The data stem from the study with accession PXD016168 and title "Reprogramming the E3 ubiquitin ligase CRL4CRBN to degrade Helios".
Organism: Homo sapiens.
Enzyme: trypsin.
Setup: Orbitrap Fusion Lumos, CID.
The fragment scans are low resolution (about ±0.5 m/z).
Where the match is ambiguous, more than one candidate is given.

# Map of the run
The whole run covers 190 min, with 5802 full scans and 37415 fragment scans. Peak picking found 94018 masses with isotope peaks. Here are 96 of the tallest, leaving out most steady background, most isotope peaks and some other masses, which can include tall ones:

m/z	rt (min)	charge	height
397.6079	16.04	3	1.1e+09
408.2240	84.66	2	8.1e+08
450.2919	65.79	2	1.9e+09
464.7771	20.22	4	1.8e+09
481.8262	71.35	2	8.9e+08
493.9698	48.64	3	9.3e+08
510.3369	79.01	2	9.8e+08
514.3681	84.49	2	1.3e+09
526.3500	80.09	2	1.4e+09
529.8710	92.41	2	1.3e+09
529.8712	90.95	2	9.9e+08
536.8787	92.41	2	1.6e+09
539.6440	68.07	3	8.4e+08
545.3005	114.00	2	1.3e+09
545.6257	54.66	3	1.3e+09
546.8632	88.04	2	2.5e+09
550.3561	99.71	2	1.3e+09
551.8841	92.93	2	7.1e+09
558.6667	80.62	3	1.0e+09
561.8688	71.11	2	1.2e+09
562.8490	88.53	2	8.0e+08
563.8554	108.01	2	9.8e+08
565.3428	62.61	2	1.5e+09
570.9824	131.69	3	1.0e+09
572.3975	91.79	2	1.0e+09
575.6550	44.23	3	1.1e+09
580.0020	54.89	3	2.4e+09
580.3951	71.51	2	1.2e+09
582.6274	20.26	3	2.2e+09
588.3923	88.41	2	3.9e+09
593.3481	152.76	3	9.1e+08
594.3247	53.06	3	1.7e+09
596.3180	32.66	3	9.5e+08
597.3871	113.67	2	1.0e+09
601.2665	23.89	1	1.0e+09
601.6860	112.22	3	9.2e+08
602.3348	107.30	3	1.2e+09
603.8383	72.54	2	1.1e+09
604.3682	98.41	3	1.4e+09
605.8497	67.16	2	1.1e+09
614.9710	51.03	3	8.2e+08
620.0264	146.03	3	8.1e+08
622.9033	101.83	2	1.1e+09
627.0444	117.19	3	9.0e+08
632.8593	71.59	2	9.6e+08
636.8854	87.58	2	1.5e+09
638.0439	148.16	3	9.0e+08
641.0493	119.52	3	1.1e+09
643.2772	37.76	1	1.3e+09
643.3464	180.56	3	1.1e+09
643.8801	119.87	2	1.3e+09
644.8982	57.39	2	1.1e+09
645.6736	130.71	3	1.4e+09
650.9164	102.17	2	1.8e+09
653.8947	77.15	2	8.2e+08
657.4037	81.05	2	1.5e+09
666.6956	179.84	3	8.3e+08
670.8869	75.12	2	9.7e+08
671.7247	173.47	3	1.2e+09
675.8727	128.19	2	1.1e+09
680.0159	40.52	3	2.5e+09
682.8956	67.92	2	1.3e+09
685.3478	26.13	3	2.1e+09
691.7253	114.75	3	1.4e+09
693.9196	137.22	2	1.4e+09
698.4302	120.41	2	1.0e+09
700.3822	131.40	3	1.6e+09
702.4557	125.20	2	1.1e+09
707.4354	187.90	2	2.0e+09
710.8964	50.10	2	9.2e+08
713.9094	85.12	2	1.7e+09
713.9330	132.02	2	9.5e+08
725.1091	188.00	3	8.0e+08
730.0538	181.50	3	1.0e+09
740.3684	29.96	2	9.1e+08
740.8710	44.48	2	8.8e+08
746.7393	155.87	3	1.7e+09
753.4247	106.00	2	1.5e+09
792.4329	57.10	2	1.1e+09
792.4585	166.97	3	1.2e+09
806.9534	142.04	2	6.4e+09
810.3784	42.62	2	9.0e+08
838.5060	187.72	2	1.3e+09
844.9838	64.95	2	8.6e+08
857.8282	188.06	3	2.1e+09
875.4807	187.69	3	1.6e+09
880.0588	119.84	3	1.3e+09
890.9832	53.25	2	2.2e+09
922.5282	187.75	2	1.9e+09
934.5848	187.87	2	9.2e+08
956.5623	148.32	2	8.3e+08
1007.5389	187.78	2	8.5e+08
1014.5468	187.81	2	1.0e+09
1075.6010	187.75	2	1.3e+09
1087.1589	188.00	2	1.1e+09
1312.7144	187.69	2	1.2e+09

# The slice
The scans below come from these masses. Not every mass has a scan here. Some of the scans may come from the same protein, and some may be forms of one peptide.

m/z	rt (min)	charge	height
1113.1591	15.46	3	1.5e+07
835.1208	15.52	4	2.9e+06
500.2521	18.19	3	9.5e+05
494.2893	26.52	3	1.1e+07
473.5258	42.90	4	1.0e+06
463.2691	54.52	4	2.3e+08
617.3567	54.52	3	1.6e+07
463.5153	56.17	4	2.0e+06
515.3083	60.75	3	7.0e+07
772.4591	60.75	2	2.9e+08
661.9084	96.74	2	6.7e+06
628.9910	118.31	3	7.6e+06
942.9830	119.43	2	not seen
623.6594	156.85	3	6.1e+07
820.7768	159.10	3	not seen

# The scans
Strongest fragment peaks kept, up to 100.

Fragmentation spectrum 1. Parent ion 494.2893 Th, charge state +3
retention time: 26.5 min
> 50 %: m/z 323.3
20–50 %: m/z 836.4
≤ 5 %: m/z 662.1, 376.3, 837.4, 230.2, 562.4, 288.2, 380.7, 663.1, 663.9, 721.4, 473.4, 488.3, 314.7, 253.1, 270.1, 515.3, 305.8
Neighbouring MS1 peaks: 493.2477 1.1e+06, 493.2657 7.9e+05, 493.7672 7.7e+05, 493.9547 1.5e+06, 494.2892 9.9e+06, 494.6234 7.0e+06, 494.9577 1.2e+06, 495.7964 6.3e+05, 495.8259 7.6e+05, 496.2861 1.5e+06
Interpretation: (+229.16)-QAYEDLRK(+229.16) (very strong)
From: Structural maintenance of chromosomes protein 4 (SMC4, Q9NTJ3)
Interpreted peaks: y1 376.3 | y3²⁺ 323.3 | y4²⁺ 380.7 | y7²⁺ 562.4 | b4 721.4 | b5 836.4 | b5 13C 837.4

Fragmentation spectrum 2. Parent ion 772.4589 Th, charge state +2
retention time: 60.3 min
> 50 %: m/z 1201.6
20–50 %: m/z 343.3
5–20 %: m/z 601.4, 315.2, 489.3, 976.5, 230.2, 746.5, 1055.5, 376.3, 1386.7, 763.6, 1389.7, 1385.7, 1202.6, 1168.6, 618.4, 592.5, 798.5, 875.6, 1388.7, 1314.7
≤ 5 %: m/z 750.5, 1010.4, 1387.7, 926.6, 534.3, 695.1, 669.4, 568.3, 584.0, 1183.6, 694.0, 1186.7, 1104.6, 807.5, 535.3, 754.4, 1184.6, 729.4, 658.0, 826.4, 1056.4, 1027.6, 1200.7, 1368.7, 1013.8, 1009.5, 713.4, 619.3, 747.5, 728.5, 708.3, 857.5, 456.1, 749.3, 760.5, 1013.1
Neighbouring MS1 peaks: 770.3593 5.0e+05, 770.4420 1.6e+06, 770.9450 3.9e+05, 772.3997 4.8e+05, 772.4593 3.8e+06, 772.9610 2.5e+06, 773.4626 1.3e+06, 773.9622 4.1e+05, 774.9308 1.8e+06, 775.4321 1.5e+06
Interpretation: (+229.16)-LPQTEQELK(+229.16) (very strong)
From: Structural maintenance of chromosomes protein 4 (SMC4, Q9NTJ3)
Interpreted peaks: y1 376.3 | y2 489.3 | y3 618.4 | y4 746.5 | y5 875.6 | y6 976.5 | y8 1201.6 | b1 343.3 | b3 568.3 | b4 669.4 | b5 798.5 | b6 926.6 | b7 1055.5 | b8 1168.6 | y8-H2O 1183.6 | y8-H2O²⁺ 592.5 | a1 315.2 | y3-NH3 or y8²⁺ 601.4 | precursor-H2O²⁺ 763.6 | y3 13C 619.3 | y4 13C 747.5 | b7 13C 1056.4 | y8 13C 1202.6

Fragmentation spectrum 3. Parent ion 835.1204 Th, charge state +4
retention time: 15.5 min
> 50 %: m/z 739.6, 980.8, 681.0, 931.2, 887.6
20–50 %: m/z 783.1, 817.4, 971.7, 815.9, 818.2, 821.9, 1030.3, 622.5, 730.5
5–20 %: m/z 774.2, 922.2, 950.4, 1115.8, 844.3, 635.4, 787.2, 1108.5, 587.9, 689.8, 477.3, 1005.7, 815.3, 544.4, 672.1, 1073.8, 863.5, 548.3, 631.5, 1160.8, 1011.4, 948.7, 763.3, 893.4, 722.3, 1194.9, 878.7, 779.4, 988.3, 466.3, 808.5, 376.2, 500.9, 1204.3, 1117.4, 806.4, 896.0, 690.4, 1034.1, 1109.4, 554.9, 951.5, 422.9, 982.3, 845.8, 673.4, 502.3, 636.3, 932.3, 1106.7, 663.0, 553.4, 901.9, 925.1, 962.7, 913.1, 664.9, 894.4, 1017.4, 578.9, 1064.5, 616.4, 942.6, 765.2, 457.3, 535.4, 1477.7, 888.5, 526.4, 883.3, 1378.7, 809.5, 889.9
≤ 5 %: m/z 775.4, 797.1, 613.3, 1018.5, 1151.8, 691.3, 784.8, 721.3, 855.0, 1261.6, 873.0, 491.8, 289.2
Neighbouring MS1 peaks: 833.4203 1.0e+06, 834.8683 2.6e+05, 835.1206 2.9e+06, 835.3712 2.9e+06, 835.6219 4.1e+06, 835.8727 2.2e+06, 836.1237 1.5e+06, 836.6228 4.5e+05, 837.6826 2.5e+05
Interpretation: (+229.16)-GSQGGGGGGSSSSSVVSSGGDEGYGTGGGGSSATSGGR (very strong)
From: Zinc finger protein AEBP2 (AEBP2, Q6ZN18)
Interpreted peaks: y3 289.2 | y4 376.2 | y5 477.3 | y6 548.3 | y7 635.4 | y8 722.3 | y9 779.4 | y11 893.4 | y12 950.4 | y13²⁺ 526.4 | y14 1108.5 | y14²⁺ 554.9 | y16²⁺ 664.9 | y19²⁺ 815.3 | y21²⁺ 887.6 | y22²⁺ 931.2 | y23²⁺ 980.8 | y24²⁺ 1030.3 | y25²⁺ 1073.8 | y26²⁺ 1117.4 | y27²⁺ 1160.8 | y28²⁺ 1204.3 | b3 502.3 | b5 616.4 | b6 673.4 | b15 1378.7 | b16 1477.7 | b16²⁺ 739.6 | b17²⁺ 783.1 | b19²⁺ 855.0 | b22²⁺ 1005.7 | b23²⁺ 1034.1 | b24²⁺ 1115.8 | y19-H2O²⁺ 806.4 | b14-H2O 1261.6 | b8 or y18²⁺ 787.2 | b9 or y20²⁺ 844.3 | b26²⁺ or y28-H2O²⁺ 1194.9 | y11 13C 894.4 | y12 13C 951.5 | y14 13C 1109.4

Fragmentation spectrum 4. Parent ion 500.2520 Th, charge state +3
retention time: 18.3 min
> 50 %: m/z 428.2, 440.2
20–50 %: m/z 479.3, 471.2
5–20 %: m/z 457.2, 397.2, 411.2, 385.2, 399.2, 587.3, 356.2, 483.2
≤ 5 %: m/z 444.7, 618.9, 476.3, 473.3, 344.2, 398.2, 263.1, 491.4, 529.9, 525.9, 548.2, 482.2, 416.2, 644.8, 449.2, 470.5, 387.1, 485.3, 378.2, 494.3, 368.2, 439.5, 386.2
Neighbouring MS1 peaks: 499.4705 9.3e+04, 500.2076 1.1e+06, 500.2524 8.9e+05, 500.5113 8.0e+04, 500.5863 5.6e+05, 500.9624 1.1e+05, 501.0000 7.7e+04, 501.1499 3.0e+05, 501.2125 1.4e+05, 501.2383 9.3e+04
Interpretation: no reliable match

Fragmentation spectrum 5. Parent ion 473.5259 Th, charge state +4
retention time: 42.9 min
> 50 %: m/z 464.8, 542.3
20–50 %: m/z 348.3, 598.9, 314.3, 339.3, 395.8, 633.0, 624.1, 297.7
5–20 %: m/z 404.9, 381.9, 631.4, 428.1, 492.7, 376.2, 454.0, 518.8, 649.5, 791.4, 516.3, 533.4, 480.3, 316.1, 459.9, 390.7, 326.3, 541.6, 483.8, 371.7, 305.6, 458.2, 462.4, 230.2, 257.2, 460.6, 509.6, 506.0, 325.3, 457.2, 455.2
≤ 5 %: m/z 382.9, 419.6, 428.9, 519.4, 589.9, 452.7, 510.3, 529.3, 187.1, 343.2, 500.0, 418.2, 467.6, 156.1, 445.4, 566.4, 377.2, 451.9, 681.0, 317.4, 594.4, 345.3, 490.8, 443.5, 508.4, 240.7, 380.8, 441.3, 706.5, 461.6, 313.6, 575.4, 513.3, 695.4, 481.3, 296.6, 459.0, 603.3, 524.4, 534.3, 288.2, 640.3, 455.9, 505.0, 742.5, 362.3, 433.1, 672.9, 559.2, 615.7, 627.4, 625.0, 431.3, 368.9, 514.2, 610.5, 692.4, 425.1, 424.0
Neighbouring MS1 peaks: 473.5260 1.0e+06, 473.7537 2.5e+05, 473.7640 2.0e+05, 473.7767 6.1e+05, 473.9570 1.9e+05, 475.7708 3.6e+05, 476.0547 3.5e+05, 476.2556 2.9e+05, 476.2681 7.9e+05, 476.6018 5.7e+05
Interpretation: (+229.16)-LHNTIVEIN(+0.98)NHK(+229.16) (very strong)
From: Structural maintenance of chromosomes protein 4 (SMC4, Q9NTJ3)
Interpreted peaks: y1 376.2 | y2 513.3 | y3²⁺ 314.3 | y4 742.5 | y6²⁺ 492.7 | y7²⁺ 542.3 | y8²⁺ 598.9 | y9²⁺ 649.5 | b1 343.2 | b2 480.3 | b3 594.4 | b3²⁺ 297.7 | b4 695.4 | b4²⁺ 348.3 | b5²⁺ 404.9 | b7²⁺ 518.8 | b9²⁺ 633.0 | y7-H2O²⁺ 533.4 | b5-NH3 791.4 | b9-H2O²⁺ 624.1 | y1 13C 377.2 | b2 13C 481.3

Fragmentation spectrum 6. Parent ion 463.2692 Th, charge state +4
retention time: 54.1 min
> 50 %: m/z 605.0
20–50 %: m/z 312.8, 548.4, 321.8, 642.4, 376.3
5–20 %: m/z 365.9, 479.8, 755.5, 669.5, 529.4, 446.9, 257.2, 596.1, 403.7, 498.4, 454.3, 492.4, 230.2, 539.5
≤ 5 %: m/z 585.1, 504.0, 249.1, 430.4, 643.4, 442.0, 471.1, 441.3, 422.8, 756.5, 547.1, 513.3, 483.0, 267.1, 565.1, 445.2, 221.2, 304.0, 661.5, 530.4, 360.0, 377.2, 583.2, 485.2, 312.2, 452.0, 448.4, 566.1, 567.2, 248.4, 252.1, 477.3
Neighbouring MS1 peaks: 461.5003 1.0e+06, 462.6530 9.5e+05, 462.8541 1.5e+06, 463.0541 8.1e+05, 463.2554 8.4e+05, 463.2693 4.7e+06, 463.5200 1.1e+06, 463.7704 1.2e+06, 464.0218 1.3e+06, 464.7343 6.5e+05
Interpretation: (+229.16)-LSVLIHNSDEHK(+229.16) (very strong)
From: Structural maintenance of chromosomes protein 4 (SMC4, Q9NTJ3)
Interpreted peaks: y1 376.3 | y2 513.3 | y2²⁺ 257.2 | y5²⁺ 422.8 | y6²⁺ 479.8 | y7²⁺ 548.4 | y7³⁺ 365.9 | b2 430.4 | b3 529.4 | b5 755.5 | b6²⁺ 446.9 | b10²⁺ 669.5 | y3²⁺ or b4²⁺ 321.8 | y8²⁺ or b9²⁺ 605.0 | y3 or b4 642.4 | y1 13C 377.2 | b3 13C 530.4 | b5 13C 756.5

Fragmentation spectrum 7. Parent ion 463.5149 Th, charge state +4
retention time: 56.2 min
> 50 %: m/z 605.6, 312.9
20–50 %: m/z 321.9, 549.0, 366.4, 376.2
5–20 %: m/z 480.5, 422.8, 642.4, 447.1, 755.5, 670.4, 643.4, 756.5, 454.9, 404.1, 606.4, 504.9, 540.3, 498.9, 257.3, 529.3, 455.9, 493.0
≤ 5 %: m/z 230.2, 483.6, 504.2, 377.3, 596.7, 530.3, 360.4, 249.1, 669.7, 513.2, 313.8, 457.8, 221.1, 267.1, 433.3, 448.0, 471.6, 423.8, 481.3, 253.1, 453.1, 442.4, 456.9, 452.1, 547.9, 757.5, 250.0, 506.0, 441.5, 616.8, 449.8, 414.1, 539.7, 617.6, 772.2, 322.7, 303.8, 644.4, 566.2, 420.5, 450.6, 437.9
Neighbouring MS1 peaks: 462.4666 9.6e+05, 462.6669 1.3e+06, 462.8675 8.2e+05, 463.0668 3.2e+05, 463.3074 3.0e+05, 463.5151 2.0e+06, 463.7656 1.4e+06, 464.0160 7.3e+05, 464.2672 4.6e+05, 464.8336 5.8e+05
Compared with scan 6, the neutral mass is about 0.98 Da heavier. The peaks in common include scan 6's b3, b5, b6²⁺, y1, y5²⁺ and y7³⁺.
Interpretation: (+229.16)-LSVLIHN(+0.98)SDEHK(+229.16) (strong)
From: Structural maintenance of chromosomes protein 4 (SMC4, Q9NTJ3)
Interpreted peaks: y1 376.2 | y5²⁺ 422.8 | y6²⁺ 480.5 | y7²⁺ 549.0 | y7³⁺ 366.4 | y8³⁺ 404.1 | b3 529.3 | b5 755.5 | b6²⁺ 447.1 | y3²⁺ or b4²⁺ 321.9 | b9²⁺ or y8²⁺ 605.6 | y3 or b4 642.4 | y1 13C 377.3

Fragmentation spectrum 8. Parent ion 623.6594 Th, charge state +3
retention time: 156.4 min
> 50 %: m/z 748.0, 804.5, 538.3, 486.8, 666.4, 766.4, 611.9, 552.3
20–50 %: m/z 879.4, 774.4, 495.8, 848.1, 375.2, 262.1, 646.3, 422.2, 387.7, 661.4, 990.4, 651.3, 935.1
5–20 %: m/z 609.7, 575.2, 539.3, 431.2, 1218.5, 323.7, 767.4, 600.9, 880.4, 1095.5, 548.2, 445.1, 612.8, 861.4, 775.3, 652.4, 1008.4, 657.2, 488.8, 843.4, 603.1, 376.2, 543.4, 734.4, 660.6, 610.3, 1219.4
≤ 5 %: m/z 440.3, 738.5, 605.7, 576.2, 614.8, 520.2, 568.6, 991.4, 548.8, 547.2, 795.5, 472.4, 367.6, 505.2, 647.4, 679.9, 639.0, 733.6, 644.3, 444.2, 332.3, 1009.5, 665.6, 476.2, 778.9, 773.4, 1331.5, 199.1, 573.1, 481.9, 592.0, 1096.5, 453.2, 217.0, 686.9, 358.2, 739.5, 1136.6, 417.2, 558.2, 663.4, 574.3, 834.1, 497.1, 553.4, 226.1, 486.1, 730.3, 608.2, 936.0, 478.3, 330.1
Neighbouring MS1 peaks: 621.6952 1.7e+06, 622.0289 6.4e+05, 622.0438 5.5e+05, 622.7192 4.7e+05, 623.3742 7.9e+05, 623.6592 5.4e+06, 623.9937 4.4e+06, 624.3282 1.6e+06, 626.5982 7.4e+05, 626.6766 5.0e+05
Interpretation: (+229.16)-MDVAQSELDIYLSR (very strong)
From: Structural maintenance of chromosomes protein 4 (SMC4, Q9NTJ3)
Interpreted peaks: y2 262.1 | y3 375.2 | y4 538.3 | y5 651.3 | y6 766.4 | y7 879.4 | y7²⁺ 440.3 | y8 1008.4 | y9 1095.5 | y9²⁺ 548.2 | b2 476.2 | b3 575.2 | b4 646.3 | b4²⁺ 323.7 | b5 774.4 | b5²⁺ 387.7 | b6 861.4 | b7 990.4 | b7²⁺ 495.8 | b8²⁺ 552.3 | b9 1218.5 | b9²⁺ 609.7 | b10²⁺ 666.4 | b11²⁺ 748.0 | b12²⁺ 804.5 | b13²⁺ 848.1 | y4-H2O 520.2 | b6-H2O 843.4 | b7-H2O²⁺ 486.8 | b9-H2O²⁺ 600.9 | a3 547.2 | y7-H2O²⁺ or b6²⁺ 431.2 | y3 13C 376.2 | y4 13C 539.3 | b3 13C 576.2 | b4 13C 647.4 | y5 13C 652.4 | y6 13C 767.4 | b5 13C 775.3 | y7 13C 880.4 | b7 13C 991.4 | y8 13C 1009.5 | y9 13C 1096.5 | b9 13C 1219.4

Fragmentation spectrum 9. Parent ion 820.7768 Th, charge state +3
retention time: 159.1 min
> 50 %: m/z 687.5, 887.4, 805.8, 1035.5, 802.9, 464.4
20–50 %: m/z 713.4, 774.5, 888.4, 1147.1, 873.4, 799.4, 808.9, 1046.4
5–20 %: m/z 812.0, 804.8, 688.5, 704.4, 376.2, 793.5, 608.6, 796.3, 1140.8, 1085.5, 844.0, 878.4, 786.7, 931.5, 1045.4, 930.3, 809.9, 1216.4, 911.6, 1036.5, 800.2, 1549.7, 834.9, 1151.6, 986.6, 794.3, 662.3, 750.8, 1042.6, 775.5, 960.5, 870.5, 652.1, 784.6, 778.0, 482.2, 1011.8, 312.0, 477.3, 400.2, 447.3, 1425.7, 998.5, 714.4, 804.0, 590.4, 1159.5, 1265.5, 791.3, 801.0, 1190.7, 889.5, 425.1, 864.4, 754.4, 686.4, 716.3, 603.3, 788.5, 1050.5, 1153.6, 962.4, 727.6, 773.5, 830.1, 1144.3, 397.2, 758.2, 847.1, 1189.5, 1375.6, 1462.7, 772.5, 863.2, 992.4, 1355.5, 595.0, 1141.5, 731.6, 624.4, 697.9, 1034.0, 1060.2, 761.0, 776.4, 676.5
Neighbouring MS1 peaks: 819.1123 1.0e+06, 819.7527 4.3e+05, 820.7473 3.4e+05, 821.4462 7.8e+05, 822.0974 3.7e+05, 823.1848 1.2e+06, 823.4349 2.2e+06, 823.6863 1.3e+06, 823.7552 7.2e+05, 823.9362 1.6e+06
Interpretation: (+229.16)-GMANLTAFPGWSSHSPLTK(+229.16) (very strong)
From: Rotatin (RTTN, Q86VV8)
Interpreted peaks: y1 376.2 | y2 477.3 | y3 590.4 | y4 687.5 | y5 774.5 | y6 911.6 | y7 998.5 | y8 1085.5 | y11 1425.7 | y11²⁺ 713.4 | y12²⁺ 786.7 | y14²⁺ 873.4 | y16²⁺ 986.6 | b4 603.3 | b5 716.3 | b8 1035.5 | b10 1189.5 | b11 1375.6 | b12 1462.7 | b13 1549.7 | b14²⁺ 844.0 | b15²⁺ 887.4 | b17²⁺ 992.4 | y11-H2O²⁺ 704.4 | y12-H2O²⁺ 778.0 | b2-H2O 400.2 | b6-H2O 799.4 | b7-H2O 870.5 | b14-H2O²⁺ 834.9 | b15-H2O²⁺ 878.4 | b18-H2O²⁺ 1034.0 | b8 13C 1036.5

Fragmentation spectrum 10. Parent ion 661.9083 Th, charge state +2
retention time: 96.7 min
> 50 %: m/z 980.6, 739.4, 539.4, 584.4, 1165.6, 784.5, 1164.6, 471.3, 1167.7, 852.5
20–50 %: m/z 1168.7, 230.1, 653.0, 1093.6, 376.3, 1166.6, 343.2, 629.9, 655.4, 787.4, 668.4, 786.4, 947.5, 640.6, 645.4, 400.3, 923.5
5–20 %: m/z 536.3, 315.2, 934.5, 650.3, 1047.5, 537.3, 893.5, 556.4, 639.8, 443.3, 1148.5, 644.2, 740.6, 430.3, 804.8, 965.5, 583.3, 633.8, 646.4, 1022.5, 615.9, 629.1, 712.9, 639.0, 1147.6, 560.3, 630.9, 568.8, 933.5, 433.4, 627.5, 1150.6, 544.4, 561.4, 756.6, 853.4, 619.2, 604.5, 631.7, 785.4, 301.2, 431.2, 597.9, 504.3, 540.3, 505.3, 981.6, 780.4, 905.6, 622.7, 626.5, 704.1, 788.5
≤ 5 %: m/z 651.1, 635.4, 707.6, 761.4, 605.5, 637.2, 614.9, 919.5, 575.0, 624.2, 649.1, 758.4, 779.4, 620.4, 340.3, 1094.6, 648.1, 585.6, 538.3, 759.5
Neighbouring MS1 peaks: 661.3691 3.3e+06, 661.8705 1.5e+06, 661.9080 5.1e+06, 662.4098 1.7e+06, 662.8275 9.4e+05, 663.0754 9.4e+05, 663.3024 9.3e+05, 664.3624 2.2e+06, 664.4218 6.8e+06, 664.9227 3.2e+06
Interpretation: (+229.16)-LGAIAEYK(+229.16) (very strong)
From: Structural maintenance of chromosomes protein 4 (SMC4, Q9NTJ3)
Interpreted peaks: y1 376.3 | y2 539.4 | y3 668.4 | y4 739.4 | y5 852.5 | y6 923.5 | y7 980.6 | b1 343.2 | b2 400.3 | b3 471.3 | b4 584.4 | b5 655.4 | b6 784.5 | b7 947.5 | y3-H2O 650.3 | a1 315.2 | a3 443.3 | a4 556.4 | precursor-H2O²⁺ 653.0 | y2 13C 540.3 | b4 13C 585.6 | y3-H2O 13C 651.1 | y4 13C 740.6 | b6 13C 785.4 | y5 13C 853.4 | y7 13C 981.6

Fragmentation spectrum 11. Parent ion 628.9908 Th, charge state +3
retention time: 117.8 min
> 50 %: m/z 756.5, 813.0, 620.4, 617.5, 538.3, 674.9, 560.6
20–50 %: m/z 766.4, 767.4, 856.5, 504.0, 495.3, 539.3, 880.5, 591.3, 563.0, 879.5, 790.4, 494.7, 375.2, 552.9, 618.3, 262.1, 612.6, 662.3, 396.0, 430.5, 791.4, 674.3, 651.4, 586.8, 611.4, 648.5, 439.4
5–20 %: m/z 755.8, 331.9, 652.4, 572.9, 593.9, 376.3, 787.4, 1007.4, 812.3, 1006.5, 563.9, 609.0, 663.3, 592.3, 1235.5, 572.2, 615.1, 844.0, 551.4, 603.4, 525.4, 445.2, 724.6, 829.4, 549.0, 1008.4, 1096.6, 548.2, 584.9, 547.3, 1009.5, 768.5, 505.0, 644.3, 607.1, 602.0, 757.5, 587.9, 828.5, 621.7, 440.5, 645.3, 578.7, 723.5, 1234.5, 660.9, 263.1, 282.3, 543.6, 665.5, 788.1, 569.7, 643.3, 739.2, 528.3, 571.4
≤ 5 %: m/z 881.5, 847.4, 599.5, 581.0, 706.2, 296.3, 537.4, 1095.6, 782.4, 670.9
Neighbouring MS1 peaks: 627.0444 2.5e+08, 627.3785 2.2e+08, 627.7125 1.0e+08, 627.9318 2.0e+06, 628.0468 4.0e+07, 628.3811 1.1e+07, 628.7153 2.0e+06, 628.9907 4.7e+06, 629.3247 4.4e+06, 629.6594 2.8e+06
Compared with scan 8, the neutral mass is about 15.99 Da heavier. Recurring here: scan 8's y2, y3, y4, y5, y6, y7, y9 and y9²⁺. Shifted by that mass, divided by the ion's charge: scan 8's b3 to 591.3, b4 to 662.3, b5 to 790.4, b7 to 1006.5, b7²⁺ to 504.0.
Interpretation: (+229.16)-M(+15.99)DVAQSELDIYLSR (very strong)
From: Structural maintenance of chromosomes protein 4 (SMC4, Q9NTJ3)
Interpreted peaks: y2 262.1 | y3 375.2 | y4 538.3 | y5 651.4 | y6 766.4 | y7 879.5 | y9 1095.6 | y9²⁺ 548.2 | y10²⁺ 612.6 | b3 591.3 | b4 662.3 | b5 790.4 | b7 1006.5 | b7²⁺ 504.0 | b8²⁺ 560.6 | b9 1234.5 | b10²⁺ 674.3 | b11²⁺ 755.8 | b12²⁺ 812.3 | y10-H2O²⁺ 603.4 | b4-H2O 644.3 | b7-H2O²⁺ 494.7 | b8-H2O²⁺ 551.4 | b10-H2O²⁺ 665.5 | b3 13C 592.3 | b4 13C 663.3

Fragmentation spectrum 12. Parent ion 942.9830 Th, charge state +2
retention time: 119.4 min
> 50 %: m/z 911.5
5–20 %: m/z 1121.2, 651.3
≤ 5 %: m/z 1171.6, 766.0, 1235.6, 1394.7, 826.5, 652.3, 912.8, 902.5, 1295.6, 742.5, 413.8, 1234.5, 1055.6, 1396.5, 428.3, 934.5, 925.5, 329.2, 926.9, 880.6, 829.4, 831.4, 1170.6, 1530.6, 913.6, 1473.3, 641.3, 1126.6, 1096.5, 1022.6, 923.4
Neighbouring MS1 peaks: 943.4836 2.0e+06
Interpretation: (+229.16)-M(+15.99)DVAQSELDIYLSR (weak)
From: Structural maintenance of chromosomes protein 4 (SMC4, Q9NTJ3), if the peptide is right
Interpreted peaks: y5 651.3 | b9 1234.5

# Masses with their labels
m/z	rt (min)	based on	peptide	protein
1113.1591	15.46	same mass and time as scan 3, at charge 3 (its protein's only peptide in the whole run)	(+229.16)-GSQGGGGGGSSSSSVVSSGGDEGYGTGGGGSSATSGGR	AEBP2 (rests on one peptide)
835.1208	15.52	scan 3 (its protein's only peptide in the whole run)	(+229.16)-GSQGGGGGGSSSSSVVSSGGDEGYGTGGGGSSATSGGR	AEBP2 (rests on one peptide)
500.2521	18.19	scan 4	unlabelled	-
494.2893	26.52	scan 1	(+229.16)-QAYEDLRK(+229.16)	SMC4
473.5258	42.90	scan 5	(+229.16)-LHNTIVEIN(+0.98)NHK(+229.16)	SMC4
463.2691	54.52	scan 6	(+229.16)-LSVLIHNSDEHK(+229.16)	SMC4
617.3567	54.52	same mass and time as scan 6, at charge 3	(+229.16)-LSVLIHNSDEHK(+229.16)	SMC4
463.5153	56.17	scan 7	(+229.16)-LSVLIHN(+0.98)SDEHK(+229.16)	SMC4
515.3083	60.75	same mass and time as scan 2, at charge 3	(+229.16)-LPQTEQELK(+229.16)	SMC4
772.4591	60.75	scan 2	(+229.16)-LPQTEQELK(+229.16)	SMC4
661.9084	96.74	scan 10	(+229.16)-LGAIAEYK(+229.16)	SMC4
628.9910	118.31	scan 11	(+229.16)-M(+15.99)DVAQSELDIYLSR	SMC4
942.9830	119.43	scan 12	(+229.16)-M(+15.99)DVAQSELDIYLSR (uncertain)	SMC4, if the peptide is right
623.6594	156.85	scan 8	(+229.16)-MDVAQSELDIYLSR	SMC4
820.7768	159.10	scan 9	(+229.16)-GMANLTAFPGWSSHSPLTK(+229.16)	RTTN

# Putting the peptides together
- Scans 1, 2, 5, 6, 7, 8, 10 and 11: 6 peptides of Structural maintenance of chromosomes protein 4 (SMC4, Q9NTJ3). These scans cover residues 142-153, 499-512, 548-556, 887-898, 1090-1097 and 1122-1129 of its 1288 residues. Scan 12 may belong here too.